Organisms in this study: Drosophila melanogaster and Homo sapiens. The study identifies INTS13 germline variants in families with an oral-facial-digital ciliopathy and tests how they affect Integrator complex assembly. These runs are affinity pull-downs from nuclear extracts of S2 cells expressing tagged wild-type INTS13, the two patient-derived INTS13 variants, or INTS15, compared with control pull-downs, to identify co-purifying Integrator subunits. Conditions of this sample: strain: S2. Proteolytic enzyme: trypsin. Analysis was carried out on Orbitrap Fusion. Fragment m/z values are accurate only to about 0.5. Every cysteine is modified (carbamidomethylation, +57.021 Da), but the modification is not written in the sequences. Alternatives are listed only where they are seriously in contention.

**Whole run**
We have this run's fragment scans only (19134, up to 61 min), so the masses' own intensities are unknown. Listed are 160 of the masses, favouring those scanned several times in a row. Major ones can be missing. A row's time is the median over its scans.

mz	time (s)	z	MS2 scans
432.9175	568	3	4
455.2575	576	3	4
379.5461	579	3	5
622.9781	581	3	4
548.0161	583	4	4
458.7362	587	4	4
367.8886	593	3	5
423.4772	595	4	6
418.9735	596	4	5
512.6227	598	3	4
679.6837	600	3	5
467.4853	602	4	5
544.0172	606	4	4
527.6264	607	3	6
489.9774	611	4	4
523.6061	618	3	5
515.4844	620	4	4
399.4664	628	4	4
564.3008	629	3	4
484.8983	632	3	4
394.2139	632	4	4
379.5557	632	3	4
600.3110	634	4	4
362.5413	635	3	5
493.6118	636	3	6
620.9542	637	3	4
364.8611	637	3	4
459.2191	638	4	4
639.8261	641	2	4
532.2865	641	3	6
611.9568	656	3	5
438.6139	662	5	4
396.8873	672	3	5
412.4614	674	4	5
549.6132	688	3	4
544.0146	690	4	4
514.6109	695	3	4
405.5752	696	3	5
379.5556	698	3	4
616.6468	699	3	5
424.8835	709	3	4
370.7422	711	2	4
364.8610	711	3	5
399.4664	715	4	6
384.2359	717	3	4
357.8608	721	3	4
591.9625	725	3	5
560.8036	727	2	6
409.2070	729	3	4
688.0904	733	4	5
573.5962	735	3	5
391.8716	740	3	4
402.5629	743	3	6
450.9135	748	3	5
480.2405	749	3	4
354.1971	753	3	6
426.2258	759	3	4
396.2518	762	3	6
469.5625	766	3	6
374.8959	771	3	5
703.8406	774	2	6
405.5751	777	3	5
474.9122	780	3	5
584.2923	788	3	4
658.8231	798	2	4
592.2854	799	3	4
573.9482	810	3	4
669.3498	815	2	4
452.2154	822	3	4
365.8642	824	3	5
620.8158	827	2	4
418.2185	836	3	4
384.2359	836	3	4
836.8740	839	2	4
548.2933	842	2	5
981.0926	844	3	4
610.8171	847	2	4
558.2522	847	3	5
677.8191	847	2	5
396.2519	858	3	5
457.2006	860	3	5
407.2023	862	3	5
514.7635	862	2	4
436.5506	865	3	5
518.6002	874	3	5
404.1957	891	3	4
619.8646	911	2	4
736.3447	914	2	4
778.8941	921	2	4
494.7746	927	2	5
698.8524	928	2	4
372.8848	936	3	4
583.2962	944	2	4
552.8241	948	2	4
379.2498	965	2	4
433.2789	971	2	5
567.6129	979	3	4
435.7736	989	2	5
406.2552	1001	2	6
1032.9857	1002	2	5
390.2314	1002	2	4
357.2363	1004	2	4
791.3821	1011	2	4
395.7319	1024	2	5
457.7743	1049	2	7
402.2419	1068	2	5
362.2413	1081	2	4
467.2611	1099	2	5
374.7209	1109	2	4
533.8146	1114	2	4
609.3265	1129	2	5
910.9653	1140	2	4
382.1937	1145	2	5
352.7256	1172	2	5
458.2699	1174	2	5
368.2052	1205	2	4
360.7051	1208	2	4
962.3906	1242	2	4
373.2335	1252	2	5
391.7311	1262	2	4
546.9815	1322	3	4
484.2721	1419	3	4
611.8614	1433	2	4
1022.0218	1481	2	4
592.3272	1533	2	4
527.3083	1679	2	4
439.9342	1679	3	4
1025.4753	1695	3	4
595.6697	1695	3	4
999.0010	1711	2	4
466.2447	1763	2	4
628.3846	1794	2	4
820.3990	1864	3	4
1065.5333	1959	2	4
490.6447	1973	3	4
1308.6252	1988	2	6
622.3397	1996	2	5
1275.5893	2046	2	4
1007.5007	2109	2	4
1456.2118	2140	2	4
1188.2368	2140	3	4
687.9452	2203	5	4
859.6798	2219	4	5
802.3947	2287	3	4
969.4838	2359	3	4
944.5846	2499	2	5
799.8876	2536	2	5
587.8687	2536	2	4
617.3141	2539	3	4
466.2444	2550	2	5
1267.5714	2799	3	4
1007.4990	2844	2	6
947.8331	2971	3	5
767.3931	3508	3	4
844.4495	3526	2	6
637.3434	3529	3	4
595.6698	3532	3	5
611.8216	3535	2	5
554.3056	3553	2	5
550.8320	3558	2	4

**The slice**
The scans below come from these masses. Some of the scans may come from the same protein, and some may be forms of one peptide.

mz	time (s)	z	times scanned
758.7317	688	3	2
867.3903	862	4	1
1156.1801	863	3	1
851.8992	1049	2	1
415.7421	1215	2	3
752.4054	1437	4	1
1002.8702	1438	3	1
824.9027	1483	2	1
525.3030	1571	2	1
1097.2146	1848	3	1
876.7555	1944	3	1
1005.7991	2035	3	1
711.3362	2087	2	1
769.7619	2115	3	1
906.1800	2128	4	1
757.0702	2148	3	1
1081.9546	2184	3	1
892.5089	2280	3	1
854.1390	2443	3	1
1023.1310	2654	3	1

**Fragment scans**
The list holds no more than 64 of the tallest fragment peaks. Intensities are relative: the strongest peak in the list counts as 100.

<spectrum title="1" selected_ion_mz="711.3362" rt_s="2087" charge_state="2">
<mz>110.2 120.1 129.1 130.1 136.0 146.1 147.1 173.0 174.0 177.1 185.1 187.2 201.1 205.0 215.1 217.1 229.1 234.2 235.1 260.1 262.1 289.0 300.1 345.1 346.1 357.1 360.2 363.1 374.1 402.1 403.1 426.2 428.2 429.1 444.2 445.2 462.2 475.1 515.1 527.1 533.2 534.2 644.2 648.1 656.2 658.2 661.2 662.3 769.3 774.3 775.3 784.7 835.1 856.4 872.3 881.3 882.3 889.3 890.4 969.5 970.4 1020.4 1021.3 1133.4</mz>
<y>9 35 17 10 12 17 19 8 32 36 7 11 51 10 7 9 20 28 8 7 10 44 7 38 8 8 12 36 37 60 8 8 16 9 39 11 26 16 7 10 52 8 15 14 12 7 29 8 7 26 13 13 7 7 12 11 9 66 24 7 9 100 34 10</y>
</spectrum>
Ions assigned:
y(1) 147.1
y(2) 234.2
y(3) 363.1
y(4) 462.2
y(5) 533.2
y(6) 661.2
y(7) 774.3
y(9) 1020.4
b(1) 174.0
b(2) 289.0
b(3) 402.1
b(5) 648.1
y(1)-H2O 129.1
y(2)-NH3 217.1
y(3)-H2O 345.1
y(4)-H2O 444.2
y(6)-NH3 644.2
b(4)-H2O 515.1
a(1) 146.1
a(3) 374.1
y(8)-NH3 or b(7)-NH3 872.3
y(8) or b(7) 889.3
b(3) M+1 403.1
y(5) M+1 534.2
y(6) M+1 662.3
y(7) M+1 775.3
y(9) M+1 1021.3
Proposed peptide: (+42.01)-MDIMDIQAVESK
How sure: confident, 99%

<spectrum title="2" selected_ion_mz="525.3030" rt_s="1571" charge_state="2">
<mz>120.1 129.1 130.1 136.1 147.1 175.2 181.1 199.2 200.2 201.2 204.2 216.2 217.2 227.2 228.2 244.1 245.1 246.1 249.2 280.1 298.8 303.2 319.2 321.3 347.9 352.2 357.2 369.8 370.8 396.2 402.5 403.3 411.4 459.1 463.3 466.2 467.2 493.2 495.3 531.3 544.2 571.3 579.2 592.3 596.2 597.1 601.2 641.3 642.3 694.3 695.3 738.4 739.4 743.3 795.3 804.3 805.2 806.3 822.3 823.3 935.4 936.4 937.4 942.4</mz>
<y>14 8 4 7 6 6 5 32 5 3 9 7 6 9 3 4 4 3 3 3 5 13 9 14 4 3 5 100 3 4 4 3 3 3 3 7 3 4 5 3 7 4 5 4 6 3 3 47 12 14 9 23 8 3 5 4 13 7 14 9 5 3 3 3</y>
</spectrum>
Ions assigned:
y(1) 175.2
y(2) 303.2
y(4) 579.2
y(5) 694.3
b(2) 227.2
a(2) 199.2
Y immonium 136.1
Proposed peptide: LLEDYLKR
How sure: confident, 99%

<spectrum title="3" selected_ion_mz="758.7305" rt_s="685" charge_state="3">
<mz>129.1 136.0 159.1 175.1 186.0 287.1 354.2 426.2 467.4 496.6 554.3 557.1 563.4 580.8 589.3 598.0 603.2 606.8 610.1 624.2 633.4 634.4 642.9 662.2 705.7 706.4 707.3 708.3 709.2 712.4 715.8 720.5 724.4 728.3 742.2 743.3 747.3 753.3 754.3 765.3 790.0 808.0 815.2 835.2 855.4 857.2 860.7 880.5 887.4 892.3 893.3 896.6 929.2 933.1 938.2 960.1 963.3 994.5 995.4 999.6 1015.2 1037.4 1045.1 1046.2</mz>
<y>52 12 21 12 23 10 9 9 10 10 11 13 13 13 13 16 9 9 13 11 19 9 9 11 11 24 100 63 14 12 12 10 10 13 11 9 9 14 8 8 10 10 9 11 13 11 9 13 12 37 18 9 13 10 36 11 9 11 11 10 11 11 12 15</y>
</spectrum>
Ions assigned:
y(1) 175.1
y(6) 610.1
y(7) 707.3
y(8) 835.2
y(9) 892.3
y(19)^2+ 887.4
y(20)^2+ 938.2
y(21)^2+ 994.5
b(2) 159.1
b(3) 287.1
b(7) 728.3
b(12)^2+ 563.4
b(13)^2+ 606.8
b(16)^2+ 720.5
b(6)-H2O or b(12)-H2O^2+ 554.3
y(9) M+1 893.3
Proposed peptide: SAQLTARPGATASAVGKPSSSSSR
How sure: confident, 99%

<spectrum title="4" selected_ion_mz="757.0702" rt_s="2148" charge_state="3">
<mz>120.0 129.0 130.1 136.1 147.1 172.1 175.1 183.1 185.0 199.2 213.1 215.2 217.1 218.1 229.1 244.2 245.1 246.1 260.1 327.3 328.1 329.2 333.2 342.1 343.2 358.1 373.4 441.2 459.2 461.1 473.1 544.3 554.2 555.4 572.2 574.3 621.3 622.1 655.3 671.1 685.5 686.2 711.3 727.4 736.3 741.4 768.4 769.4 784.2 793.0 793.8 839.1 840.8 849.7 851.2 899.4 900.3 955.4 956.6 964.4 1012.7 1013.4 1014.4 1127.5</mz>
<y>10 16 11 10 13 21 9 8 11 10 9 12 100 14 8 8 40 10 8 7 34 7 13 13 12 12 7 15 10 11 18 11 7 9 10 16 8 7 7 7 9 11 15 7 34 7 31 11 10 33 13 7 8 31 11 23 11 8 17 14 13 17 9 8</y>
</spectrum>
Ions assigned:
y(1) 147.1
y(3) 333.2
y(4) 461.1
y(5) 574.3
y(6) 711.3
y(7) 768.4
y(10) 1127.5
y(11)^2+ 621.3
y(13)^2+ 736.3
y(14)^2+ 793.0
y(15)^2+ 849.7
y(17)^2+ 956.6
y(18)^2+ 1013.4
b(2) 245.1
b(3) 358.1
b(4) 473.1
b(5) 572.2
y(1)-H2O 129.0
y(2)-NH3 229.1
y(13)-H2O^2+ 727.4
b(5)-H2O 554.2
a(2) 217.1
y(12)^2+ or b(12)^2+ 686.2
y(8) or b(8) 899.4
y(7) M+1 769.4
Proposed peptide: MLLDVLLTENDLMGHLQSVK
How sure: confident, 99%

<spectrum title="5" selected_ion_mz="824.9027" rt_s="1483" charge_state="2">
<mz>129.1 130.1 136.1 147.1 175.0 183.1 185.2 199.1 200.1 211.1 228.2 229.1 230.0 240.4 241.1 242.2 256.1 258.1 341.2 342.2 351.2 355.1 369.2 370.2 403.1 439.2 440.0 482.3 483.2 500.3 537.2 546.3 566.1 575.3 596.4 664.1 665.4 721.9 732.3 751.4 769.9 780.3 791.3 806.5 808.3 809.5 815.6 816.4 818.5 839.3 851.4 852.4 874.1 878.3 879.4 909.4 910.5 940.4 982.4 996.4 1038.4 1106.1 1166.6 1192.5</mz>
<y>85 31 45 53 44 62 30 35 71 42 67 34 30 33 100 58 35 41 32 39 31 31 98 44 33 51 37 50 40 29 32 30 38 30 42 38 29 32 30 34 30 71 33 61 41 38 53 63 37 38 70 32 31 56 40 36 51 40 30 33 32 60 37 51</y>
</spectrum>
Ions assigned:
y(1) 147.1
y(3) 351.2
y(7) 780.3
y(8) 851.4
y(9) 982.4
y(11) 1192.5
b(2) 228.2
b(3) 342.2
y(1)-H2O 129.1
b(2)-NH3 211.1
b(4)-H2O 439.2
b(5)-NH3 537.2
a(2) 200.1
y(8) M+1 852.4
Proposed peptide: QVNDPLMASQVDFGK
How sure: confident, 99%

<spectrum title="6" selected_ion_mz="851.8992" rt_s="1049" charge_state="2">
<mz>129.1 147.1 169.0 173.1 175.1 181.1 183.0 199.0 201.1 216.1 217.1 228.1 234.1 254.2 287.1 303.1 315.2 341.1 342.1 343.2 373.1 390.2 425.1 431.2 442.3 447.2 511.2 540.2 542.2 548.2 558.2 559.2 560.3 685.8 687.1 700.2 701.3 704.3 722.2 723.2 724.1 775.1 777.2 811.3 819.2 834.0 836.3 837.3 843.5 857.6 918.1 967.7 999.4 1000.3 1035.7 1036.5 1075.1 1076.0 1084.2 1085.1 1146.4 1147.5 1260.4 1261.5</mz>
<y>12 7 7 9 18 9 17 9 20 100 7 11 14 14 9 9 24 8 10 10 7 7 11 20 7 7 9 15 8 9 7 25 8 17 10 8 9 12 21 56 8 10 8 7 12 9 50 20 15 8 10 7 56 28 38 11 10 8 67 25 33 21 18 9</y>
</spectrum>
Ions assigned:
y(1) 175.1
y(2) 303.1
y(3) 431.2
y(4) 559.2
y(5) 722.2
y(6) 836.3
y(7) 999.4
y(8) 1146.4
y(9) 1260.4
b(2) 216.1
b(3) 315.2
y(4)-NH3 542.2
b(2)-NH3 199.0
b(4)-H2O 425.1
b(5)-NH3 540.2
a(3) 287.1
b(6) or y(5)-H2O 704.3
y(4) M+1 560.3
y(6) M+1 837.3
y(7) M+1 1000.3
y(8) M+1 1147.5
y(9) M+1 1261.5
Proposed peptide: SQVQNFYNYQQQR
How sure: confident, 99%

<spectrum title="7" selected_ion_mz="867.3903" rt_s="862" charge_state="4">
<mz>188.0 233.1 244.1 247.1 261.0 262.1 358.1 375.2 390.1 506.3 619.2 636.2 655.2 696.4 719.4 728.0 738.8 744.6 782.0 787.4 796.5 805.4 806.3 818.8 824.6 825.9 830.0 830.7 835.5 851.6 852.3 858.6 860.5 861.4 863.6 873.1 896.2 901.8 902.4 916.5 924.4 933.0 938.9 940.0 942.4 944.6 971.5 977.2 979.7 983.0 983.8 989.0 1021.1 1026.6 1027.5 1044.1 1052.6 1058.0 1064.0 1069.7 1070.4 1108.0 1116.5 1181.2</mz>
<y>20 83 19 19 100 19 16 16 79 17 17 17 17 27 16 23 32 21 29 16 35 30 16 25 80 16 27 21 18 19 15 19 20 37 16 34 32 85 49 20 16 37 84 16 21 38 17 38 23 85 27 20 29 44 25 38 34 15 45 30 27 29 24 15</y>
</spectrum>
Ions assigned:
y(3) 375.2
y(3)^2+ 188.0
y(4) 506.3
y(5) 619.2
y(7) 805.4
y(8) 942.4
y(9) 1070.4
y(12)^2+ 728.0
y(13)^2+ 796.5
y(14)^2+ 860.5
y(17)^2+ 1052.6
y(18)^2+ 1116.5
y(21)^3+ 873.1
y(22)^3+ 901.8
y(23)^3+ 944.6
y(24)^3+ 983.0
y(25)^3+ 1026.6
b(2) 261.0
b(3) 390.1
b(5) 636.2
a(2) 233.1
y(15)^2+ or y(8)-H2O 924.4
y(7) M+1 806.3
Proposed peptide: MEEMDQSQQQQQQQQHQQQQHGEIMLSR
How sure: confident, 99%

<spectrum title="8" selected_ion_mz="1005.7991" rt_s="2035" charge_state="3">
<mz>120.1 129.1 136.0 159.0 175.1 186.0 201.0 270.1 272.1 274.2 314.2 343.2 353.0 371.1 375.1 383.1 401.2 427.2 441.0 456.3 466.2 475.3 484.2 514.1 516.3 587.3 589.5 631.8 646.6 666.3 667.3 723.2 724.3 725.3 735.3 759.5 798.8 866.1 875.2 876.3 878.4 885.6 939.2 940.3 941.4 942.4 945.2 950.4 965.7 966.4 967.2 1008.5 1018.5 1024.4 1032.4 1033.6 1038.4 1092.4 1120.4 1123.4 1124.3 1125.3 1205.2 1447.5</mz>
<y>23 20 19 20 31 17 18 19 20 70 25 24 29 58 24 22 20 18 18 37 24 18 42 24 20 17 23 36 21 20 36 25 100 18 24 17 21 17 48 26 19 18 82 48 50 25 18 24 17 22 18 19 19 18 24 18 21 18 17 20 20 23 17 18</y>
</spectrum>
Ions assigned:
y(1) 175.1
y(2) 274.2
y(6) 735.3
y(8) 939.2
y(9) 1038.4
y(10) 1125.3
y(22)^2+ 1120.4
b(3) 314.2
b(4) 401.2
b(5) 514.1
b(10) 1092.4
b(12)^2+ 631.8
b(13)^2+ 667.3
b(4)-H2O 383.1
F immonium 120.1
y(8) M+1 940.3
Proposed peptide: IAESLFDNAMLGAGQLASTSVGM(+15.99)CDADVR
How sure: probable, 90%

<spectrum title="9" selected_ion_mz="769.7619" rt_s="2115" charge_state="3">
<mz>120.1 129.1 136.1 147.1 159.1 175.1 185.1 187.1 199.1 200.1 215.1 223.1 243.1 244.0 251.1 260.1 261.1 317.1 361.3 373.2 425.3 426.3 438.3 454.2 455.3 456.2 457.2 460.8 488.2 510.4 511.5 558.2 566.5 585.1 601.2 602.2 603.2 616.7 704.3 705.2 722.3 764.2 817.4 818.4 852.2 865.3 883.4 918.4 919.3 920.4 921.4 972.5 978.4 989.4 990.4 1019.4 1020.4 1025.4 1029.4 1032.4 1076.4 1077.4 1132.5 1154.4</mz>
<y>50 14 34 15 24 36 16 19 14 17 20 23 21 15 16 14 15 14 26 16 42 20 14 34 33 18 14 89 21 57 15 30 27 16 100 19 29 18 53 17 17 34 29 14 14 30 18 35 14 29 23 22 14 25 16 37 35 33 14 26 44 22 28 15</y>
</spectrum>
Ions assigned:
y(1) 175.1
y(3) 373.2
y(3)^2+ 187.1
y(4) 488.2
y(5) 603.2
y(6) 704.3
y(7) 817.4
y(8) 918.4
y(9) 989.4
y(10) 1076.4
b(2) 251.1
b(5) 558.2
b(6)^2+ 361.3
b(7)^2+ 425.3
b(8) 920.4
b(8)^2+ 460.8
b(9) 1019.4
b(9)^2+ 510.4
b(10) 1132.5
y(9)-NH3 972.5
b(4)^2+ or a(2) 223.1
Y immonium 136.1
y(6) M+1 705.2
y(7) M+1 818.4
y(8) M+1 919.3
y(9) M+1 990.4
y(10) M+1 1077.4
Proposed peptide: HLPPIYQAVLVSATLTDDVVR
How sure: confident, 99%

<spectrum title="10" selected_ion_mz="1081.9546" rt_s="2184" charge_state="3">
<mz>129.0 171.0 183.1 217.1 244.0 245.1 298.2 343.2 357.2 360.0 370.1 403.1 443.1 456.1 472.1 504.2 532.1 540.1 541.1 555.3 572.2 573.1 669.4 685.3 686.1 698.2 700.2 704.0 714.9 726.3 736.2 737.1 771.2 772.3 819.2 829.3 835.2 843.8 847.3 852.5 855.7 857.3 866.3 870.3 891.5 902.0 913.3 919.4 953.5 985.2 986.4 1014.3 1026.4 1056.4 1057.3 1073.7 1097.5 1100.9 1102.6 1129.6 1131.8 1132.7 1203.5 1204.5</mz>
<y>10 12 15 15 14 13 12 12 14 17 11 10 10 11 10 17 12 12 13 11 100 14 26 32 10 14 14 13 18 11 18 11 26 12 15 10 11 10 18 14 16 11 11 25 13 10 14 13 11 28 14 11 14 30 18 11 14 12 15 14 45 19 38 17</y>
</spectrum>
Ions assigned:
y(4) 472.1
y(12)^2+ 669.4
y(16)^2+ 855.7
y(21)^2+ 1131.8
b(2) 171.0
b(4) 370.1
b(7) 726.3
Proposed peptide: AVAQLGWQQPTLIQSTAIPLLLEGKDVVVR
How sure: probable, 90%

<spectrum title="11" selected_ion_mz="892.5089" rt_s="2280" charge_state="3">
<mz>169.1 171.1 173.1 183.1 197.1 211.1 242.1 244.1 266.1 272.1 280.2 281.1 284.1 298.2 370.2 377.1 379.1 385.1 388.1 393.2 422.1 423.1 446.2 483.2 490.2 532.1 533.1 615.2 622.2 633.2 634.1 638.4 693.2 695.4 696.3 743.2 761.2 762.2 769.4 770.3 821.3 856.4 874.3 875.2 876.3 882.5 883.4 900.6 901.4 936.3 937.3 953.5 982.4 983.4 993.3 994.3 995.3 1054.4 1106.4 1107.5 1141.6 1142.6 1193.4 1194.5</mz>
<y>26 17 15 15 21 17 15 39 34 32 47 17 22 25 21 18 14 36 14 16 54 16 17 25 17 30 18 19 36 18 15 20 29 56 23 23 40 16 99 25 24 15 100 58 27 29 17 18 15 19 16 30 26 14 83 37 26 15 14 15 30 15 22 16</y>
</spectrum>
Compared with scan 10, this peptide measures about 568.34 Da lighter. The peaks in common include that scan's b(2) and b(4). Shifted by that mass, divided by the ion's charge: that scan's y(12)^2+ to 385.1 (y(7)^2+ here).
Ions assigned:
y(4) 446.2
y(5)^2+ 280.2
y(7) 769.4
y(7)^2+ 385.1
y(8) 882.5
y(9) 953.5
y(10) 1054.4
y(11) 1141.6
b(2) 171.1
b(3) 242.1
b(4) 370.2
b(5) 483.2
b(9) 982.4
b(12)-H2O^2+ 638.4
y(7) M+1 770.3
y(8) M+1 883.4
b(9) M+1 983.4
y(11) M+1 1142.6
Proposed peptide: AVAQLGWQQPTLIQSTAIPLLLEGK
How sure: confident, 99%

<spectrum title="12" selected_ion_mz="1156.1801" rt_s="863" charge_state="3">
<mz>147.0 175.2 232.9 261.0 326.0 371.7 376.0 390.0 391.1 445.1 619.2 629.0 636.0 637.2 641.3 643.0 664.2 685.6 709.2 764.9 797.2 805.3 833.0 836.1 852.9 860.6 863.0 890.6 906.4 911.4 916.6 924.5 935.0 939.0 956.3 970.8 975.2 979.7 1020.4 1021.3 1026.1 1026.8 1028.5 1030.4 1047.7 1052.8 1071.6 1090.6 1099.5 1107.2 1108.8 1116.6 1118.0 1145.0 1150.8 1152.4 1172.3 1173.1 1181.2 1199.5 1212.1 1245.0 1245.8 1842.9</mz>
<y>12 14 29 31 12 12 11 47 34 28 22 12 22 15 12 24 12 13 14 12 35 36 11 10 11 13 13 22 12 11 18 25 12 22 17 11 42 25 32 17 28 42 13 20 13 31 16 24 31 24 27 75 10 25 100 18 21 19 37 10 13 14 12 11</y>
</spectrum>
Same neutral mass as scan 7, in a different charge state and at about the same time. The peaks in common include that scan's b(3), b(5), y(5), y(7), y(14)^2+, y(17)^2+, y(18)^2+ and y(25)^3+.
Ions assigned:
y(5) 619.2
y(7) 805.3
y(11)^2+ 664.2
y(14)^2+ 860.6
y(15)^2+ 924.5
y(17)^2+ 1052.8
y(18)^2+ 1116.6
y(20)^2+ 1245.0
y(25)^3+ 1026.8
b(2) 261.0
b(3) 390.0
b(5) 636.0
b(19)^2+ 1199.5
a(2) 232.9
Proposed peptide: MEEMDQSQQQQQQQQHQQQQHGEIMLSR
How sure: confident, 99%

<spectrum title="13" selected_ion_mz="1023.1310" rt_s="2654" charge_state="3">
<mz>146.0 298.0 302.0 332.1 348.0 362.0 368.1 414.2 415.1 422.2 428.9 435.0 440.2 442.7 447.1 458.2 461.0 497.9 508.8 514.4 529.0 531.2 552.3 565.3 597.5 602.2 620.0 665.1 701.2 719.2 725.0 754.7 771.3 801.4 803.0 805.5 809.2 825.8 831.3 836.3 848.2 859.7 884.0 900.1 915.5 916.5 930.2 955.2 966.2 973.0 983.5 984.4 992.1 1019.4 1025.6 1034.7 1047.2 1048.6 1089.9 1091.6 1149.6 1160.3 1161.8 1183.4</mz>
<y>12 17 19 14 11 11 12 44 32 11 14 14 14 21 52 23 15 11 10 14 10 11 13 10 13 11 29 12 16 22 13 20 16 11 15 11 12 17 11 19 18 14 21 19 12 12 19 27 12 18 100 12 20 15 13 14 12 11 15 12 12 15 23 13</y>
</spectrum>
Ions assigned:
y(4) 414.2
y(6) 602.2
y(8) 836.3
y(9) 983.5
y(11) 1183.4
y(15)^2+ 771.3
b(5) 620.0
b(6) 719.2
b(7) 848.2
b(22)^2+ 1160.3
b(6)-H2O 701.2
a(1) 146.0
a(3) 362.0
y(9) M+1 984.4
Proposed peptide: (+42.01)-MDTDDVESNTSSAMSTLGSLFSFTSPAVK
How sure: probable, 90%

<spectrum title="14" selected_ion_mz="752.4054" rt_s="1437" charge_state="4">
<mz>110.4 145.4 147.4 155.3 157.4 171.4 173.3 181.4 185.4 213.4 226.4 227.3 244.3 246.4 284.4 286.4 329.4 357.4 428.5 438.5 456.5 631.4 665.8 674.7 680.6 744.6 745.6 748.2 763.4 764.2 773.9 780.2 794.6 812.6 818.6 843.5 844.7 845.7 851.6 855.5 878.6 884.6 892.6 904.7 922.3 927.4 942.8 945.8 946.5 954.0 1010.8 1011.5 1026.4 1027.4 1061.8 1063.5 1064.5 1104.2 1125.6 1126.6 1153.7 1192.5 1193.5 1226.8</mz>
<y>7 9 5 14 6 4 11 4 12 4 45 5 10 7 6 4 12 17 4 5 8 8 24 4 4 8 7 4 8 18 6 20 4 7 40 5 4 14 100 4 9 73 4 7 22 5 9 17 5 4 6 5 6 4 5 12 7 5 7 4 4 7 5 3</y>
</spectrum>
Ions assigned:
y(1) 147.4
y(2) 246.4
y(6) 631.4
y(7) 744.6
y(8) 843.5
y(12)^2+ 665.8
y(18)^2+ 942.8
y(20)^2+ 1061.8
y(23)^3+ 780.2
y(24)^2+ 1226.8
y(24)^3+ 818.6
y(25)^3+ 851.6
y(26)^3+ 884.6
y(27)^3+ 922.3
y(28)^3+ 945.8
b(3) 244.3
b(4) 357.4
b(5) 456.5
b(3)-H2O 226.4
b(5)-H2O 438.5
a(4) 329.4
a(5) 428.5
b(2) or y(3)^2+ 173.3
y(26)-H2O^3+ or y(26)-NH3^3+ 878.6
Proposed peptide: ATALVVDSGATHTSAVPVHEGYVLSQAVVK
How sure: confident, 99%

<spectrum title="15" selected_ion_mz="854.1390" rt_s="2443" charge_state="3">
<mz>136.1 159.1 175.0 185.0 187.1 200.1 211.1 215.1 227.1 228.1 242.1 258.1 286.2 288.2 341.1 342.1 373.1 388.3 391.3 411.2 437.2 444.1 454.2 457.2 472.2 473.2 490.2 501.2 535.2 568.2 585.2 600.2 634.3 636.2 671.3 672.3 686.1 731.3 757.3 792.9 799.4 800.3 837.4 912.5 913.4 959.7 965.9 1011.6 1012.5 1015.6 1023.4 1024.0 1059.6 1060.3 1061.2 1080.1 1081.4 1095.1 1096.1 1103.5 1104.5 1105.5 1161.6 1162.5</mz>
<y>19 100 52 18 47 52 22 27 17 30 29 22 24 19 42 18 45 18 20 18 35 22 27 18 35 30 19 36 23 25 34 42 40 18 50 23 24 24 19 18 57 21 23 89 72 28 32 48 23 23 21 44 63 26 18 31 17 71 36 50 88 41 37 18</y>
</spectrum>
Ions assigned:
y(1) 175.0
y(2) 288.2
y(4) 501.2
y(5) 600.2
y(6) 671.3
y(7) 799.4
y(8) 912.5
y(9) 1011.6
b(2) 228.1
b(3) 341.1
b(4) 454.2
b(5) 585.2
y(15)-H2O^2+ 792.9
b(2)-NH3 211.1
b(4)-NH3 437.2
b(5)-NH3 568.2
b(6)-NH3 731.3
a(2) 200.1
Y immonium 136.1
y(6) M+1 672.3
y(7) M+1 800.3
y(9) M+1 1012.5
Proposed peptide: QVLLMYPIMSTGNTVLQAVNVLR
How sure: confident, 99%

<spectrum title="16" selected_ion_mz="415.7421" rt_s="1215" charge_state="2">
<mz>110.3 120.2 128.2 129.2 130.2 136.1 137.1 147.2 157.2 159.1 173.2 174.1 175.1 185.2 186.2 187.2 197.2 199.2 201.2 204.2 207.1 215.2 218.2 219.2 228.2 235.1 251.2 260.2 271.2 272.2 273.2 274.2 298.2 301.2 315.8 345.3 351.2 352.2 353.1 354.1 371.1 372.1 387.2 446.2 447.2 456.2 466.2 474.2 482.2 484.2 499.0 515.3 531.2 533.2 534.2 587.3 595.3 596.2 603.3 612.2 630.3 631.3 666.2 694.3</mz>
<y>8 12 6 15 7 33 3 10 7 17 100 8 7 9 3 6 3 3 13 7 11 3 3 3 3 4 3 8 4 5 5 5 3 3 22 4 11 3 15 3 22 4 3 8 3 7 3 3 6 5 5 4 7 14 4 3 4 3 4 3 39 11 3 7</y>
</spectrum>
Ions assigned: no assignments
Proposed peptide: no reliable match

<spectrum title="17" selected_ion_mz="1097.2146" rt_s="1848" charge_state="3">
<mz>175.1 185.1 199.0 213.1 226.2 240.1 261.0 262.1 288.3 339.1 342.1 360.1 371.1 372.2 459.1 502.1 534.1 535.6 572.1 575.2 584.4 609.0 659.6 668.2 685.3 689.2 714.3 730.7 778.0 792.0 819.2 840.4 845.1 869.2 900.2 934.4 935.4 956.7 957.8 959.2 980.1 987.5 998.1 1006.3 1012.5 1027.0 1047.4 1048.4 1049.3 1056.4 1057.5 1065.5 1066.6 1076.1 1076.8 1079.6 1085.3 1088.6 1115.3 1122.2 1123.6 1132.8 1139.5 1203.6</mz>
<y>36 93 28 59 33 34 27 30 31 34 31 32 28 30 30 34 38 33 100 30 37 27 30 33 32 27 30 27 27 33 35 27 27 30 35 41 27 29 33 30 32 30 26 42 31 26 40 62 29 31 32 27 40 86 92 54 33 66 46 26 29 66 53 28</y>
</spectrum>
Ions assigned:
y(5) 609.0
y(10) 1048.4
y(13)^2+ 689.2
y(19)^2+ 1076.1
y(20)^2+ 1132.8
b(2) 213.1
b(5) 584.4
b(10) 1139.5
b(14)^2+ 819.2
b(16)^2+ 956.7
b(17)^2+ 1006.3
y(20)-H2O^2+ 1123.6
a(2) 185.1
y(10) M+1 1049.3
Proposed peptide: LVIEESLNQLPYTHCDVETPTGAIYEGLK
How sure: probable, 90%

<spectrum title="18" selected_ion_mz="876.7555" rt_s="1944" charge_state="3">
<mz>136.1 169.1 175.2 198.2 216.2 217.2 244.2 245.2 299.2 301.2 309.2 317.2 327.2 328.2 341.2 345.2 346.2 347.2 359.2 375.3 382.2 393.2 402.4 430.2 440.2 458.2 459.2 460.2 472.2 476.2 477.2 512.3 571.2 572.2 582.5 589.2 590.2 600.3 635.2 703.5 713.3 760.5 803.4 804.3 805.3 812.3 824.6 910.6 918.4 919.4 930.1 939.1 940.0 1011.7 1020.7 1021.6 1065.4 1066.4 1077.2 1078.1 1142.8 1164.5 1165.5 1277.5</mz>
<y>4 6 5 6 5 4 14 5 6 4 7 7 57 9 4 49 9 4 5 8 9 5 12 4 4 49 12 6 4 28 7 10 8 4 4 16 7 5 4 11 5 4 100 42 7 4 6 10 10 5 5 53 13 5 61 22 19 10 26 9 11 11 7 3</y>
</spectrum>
Ions assigned:
y(1) 175.2
y(3) 375.3
y(4) 512.3
y(7) 803.4
y(7)^2+ 402.4
y(8) 918.4
y(9) 1065.4
y(10) 1164.5
y(11) 1277.5
y(13)^2+ 703.5
y(15)^2+ 824.6
y(17)^2+ 910.6
y(18)^2+ 939.1
y(19)^2+ 1020.7
y(20)^2+ 1077.2
y(21)^2+ 1142.8
b(3) 244.2
b(4) 345.2
b(5) 476.2
b(6) 589.2
y(18)-H2O^2+ 930.1
b(2)-H2O 169.1
b(4)-H2O 327.2
b(5)-H2O 458.2
b(6)-H2O 571.2
a(3) 216.2
Y immonium 136.1
b(5)-H2O M+1 459.2
b(5) M+1 477.2
b(6)-H2O M+1 572.2
b(6) M+1 590.2
y(7) M+1 804.3
y(8) M+1 919.4
y(9) M+1 1066.4
y(10) M+1 1165.5
Proposed peptide: (+42.01)-SGGTMLYGGDEIGALVFDPGHHSLR
How sure: confident, 99%

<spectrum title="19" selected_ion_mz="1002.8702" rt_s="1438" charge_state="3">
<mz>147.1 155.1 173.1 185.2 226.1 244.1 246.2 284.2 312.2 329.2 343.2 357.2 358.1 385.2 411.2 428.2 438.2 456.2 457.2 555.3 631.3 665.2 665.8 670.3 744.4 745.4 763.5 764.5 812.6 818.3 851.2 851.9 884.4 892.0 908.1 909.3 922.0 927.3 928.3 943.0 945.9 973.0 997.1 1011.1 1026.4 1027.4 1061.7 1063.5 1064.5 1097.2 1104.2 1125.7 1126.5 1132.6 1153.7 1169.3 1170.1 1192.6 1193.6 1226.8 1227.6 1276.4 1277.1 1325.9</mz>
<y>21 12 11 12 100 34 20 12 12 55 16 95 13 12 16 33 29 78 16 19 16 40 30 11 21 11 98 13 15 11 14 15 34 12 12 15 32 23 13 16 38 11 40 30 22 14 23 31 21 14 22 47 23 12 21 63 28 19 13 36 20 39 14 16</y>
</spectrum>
The same neutral mass as scan 14, at another charge and at about the same time. The peaks in common include that scan's y(18)^2+, y(20)^2+, y(24)^2+, y(24)^3+, y(25)^3+, y(26)^3+, y(27)^3+ and y(28)^3+.
Ions assigned:
y(1) 147.1
y(2) 246.2
y(6) 631.3
y(7) 744.4
y(10) 1063.5
y(11) 1192.6
y(14)^2+ 763.5
y(17)^2+ 892.0
y(18)^2+ 943.0
y(19)^2+ 1011.1
y(20)^2+ 1061.7
y(21)^2+ 1097.2
y(22)^2+ 1125.7
y(23)^2+ 1169.3
y(24)^2+ 1226.8
y(24)^3+ 818.3
y(25)^2+ 1276.4
y(25)^3+ 851.2
y(26)^2+ 1325.9
y(26)^3+ 884.4
y(27)^3+ 922.0
y(28)^3+ 945.9
b(2) 173.1
b(3) 244.1
b(4) 357.2
b(5) 456.2
b(6) 555.3
b(7) 670.3
b(19)^2+ 908.1
b(20)^2+ 973.0
b(2)-H2O 155.1
b(3)-H2O 226.1
b(5)-H2O 438.2
parent-H2O^3+ 997.1
b(4) M+1 358.1
b(5) M+1 457.2
y(7) M+1 745.4
y(10) M+1 1064.5
y(11) M+1 1193.6
Proposed peptide: ATALVVDSGATHTSAVPVHEGYVLSQAVVK
How sure: confident, 99%

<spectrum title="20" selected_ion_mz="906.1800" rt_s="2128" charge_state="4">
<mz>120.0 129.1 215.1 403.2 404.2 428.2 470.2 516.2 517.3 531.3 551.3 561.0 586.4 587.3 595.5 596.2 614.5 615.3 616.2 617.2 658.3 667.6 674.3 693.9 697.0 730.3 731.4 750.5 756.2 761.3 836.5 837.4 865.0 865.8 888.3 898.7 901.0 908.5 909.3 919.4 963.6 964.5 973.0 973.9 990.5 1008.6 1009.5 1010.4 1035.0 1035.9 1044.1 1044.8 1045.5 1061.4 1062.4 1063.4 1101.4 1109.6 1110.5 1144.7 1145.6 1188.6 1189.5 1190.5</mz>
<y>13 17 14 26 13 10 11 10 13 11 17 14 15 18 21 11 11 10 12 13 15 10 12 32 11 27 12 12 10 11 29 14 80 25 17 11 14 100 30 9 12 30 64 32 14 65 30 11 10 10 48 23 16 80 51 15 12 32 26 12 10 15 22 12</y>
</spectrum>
Ions assigned:
y(5) 403.2
y(7) 616.2
y(10) 964.5
y(11) 1061.4
y(11)^2+ 531.3
y(12) 1189.5
y(14)^2+ 750.5
y(16)^2+ 836.5
y(17)^2+ 865.0
y(18)^2+ 908.5
y(19)^2+ 973.0
y(20)^2+ 1008.6
y(21)^2+ 1044.1
y(22)^2+ 1109.6
y(24)^2+ 1188.6
b(5) 470.2
b(6) 617.2
b(7) 730.3
b(9) 888.3
F immonium 120.0
b(7) M+1 731.4
y(11) M+1 1062.4
y(12) M+1 1190.5
Proposed peptide: VDPGTFLSASASLSAMAAESGGDFYKPNSFNVGGGGR
How sure: confident, 98%

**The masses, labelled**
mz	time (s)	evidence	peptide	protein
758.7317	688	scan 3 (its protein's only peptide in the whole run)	SAQLTARPGATASAVGKPSSSSSR	CG5815 (rests on one peptide)
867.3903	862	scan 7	MEEMDQSQQQQQQQQHQQQQHGEIMLSR	srp
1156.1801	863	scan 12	MEEMDQSQQQQQQQQHQQQQHGEIMLSR	srp
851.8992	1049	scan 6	SQVQNFYNYQQQR	CDK2AP1
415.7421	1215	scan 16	unknown	-
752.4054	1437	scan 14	ATALVVDSGATHTSAVPVHEGYVLSQAVVK	Bap55
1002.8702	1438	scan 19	ATALVVDSGATHTSAVPVHEGYVLSQAVVK	Bap55
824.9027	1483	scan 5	QVNDPLMASQVDFGK	Ddx56
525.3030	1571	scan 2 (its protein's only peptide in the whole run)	LLEDYLKR	Nmt (rests on one peptide)
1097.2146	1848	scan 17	LVIEESLNQLPYTHCDVETPTGAIYEGLK	kri
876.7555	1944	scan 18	(+42.01)-SGGTMLYGGDEIGALVFDPGHHSLR	Bap55
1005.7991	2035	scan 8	IAESLFDNAMLGAGQLASTSVGM(+15.99)CDADVR	Bap55
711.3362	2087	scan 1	(+42.01)-MDIMDIQAVESK	CDK2AP1
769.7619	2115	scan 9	HLPPIYQAVLVSATLTDDVVR	Ddx56
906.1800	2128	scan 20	VDPGTFLSASASLSAMAAESGGDFYKPNSFNVGGGGR	srp
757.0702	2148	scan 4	MLLDVLLTENDLMGHLQSVK	Grip84
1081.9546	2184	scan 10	AVAQLGWQQPTLIQSTAIPLLLEGKDVVVR	Ddx56
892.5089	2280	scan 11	AVAQLGWQQPTLIQSTAIPLLLEGK	Ddx56
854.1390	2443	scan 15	QVLLMYPIMSTGNTVLQAVNVLR	kri
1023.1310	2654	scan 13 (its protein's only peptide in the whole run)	(+42.01)-MDTDDVESNTSSAMSTLGSLFSFTSPAVK	Mad (rests on one peptide)

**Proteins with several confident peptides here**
- Scans 1 and 6: 2 peptides of CDK2-associated protein 1, isoform B (CDK2AP1, M9PEA2). These scans cover residues 1-12 and 24-36 of its 295 residues.
- Scans 5, 9, 10 and 11: 4 peptides of Probable ATP-dependent RNA helicase DDX56 (Ddx56, Q9VRI0). These scans cover residues 23-52, 187-207 and 534-548 of its 560 residues.
- Scans 7, 12 and 20: 2 peptides of Box A-binding factor (srp, P52172). These scans cover residues 706-742 and 1180-1207 of its 1264 residues.
- Scans 8, 14, 18 and 19: 3 peptides of Brahma associated protein 55kD (Bap55, Q7K012). These scans cover residues 2-26, 170-199 and 309-337 of its 425 residues.
- Scans 15 and 17: 2 peptides of Uracil phosphoribosyltransferase homolog (kri, M9PHI7). These scans cover residues 98-126 and 185-207 of its 261 residues.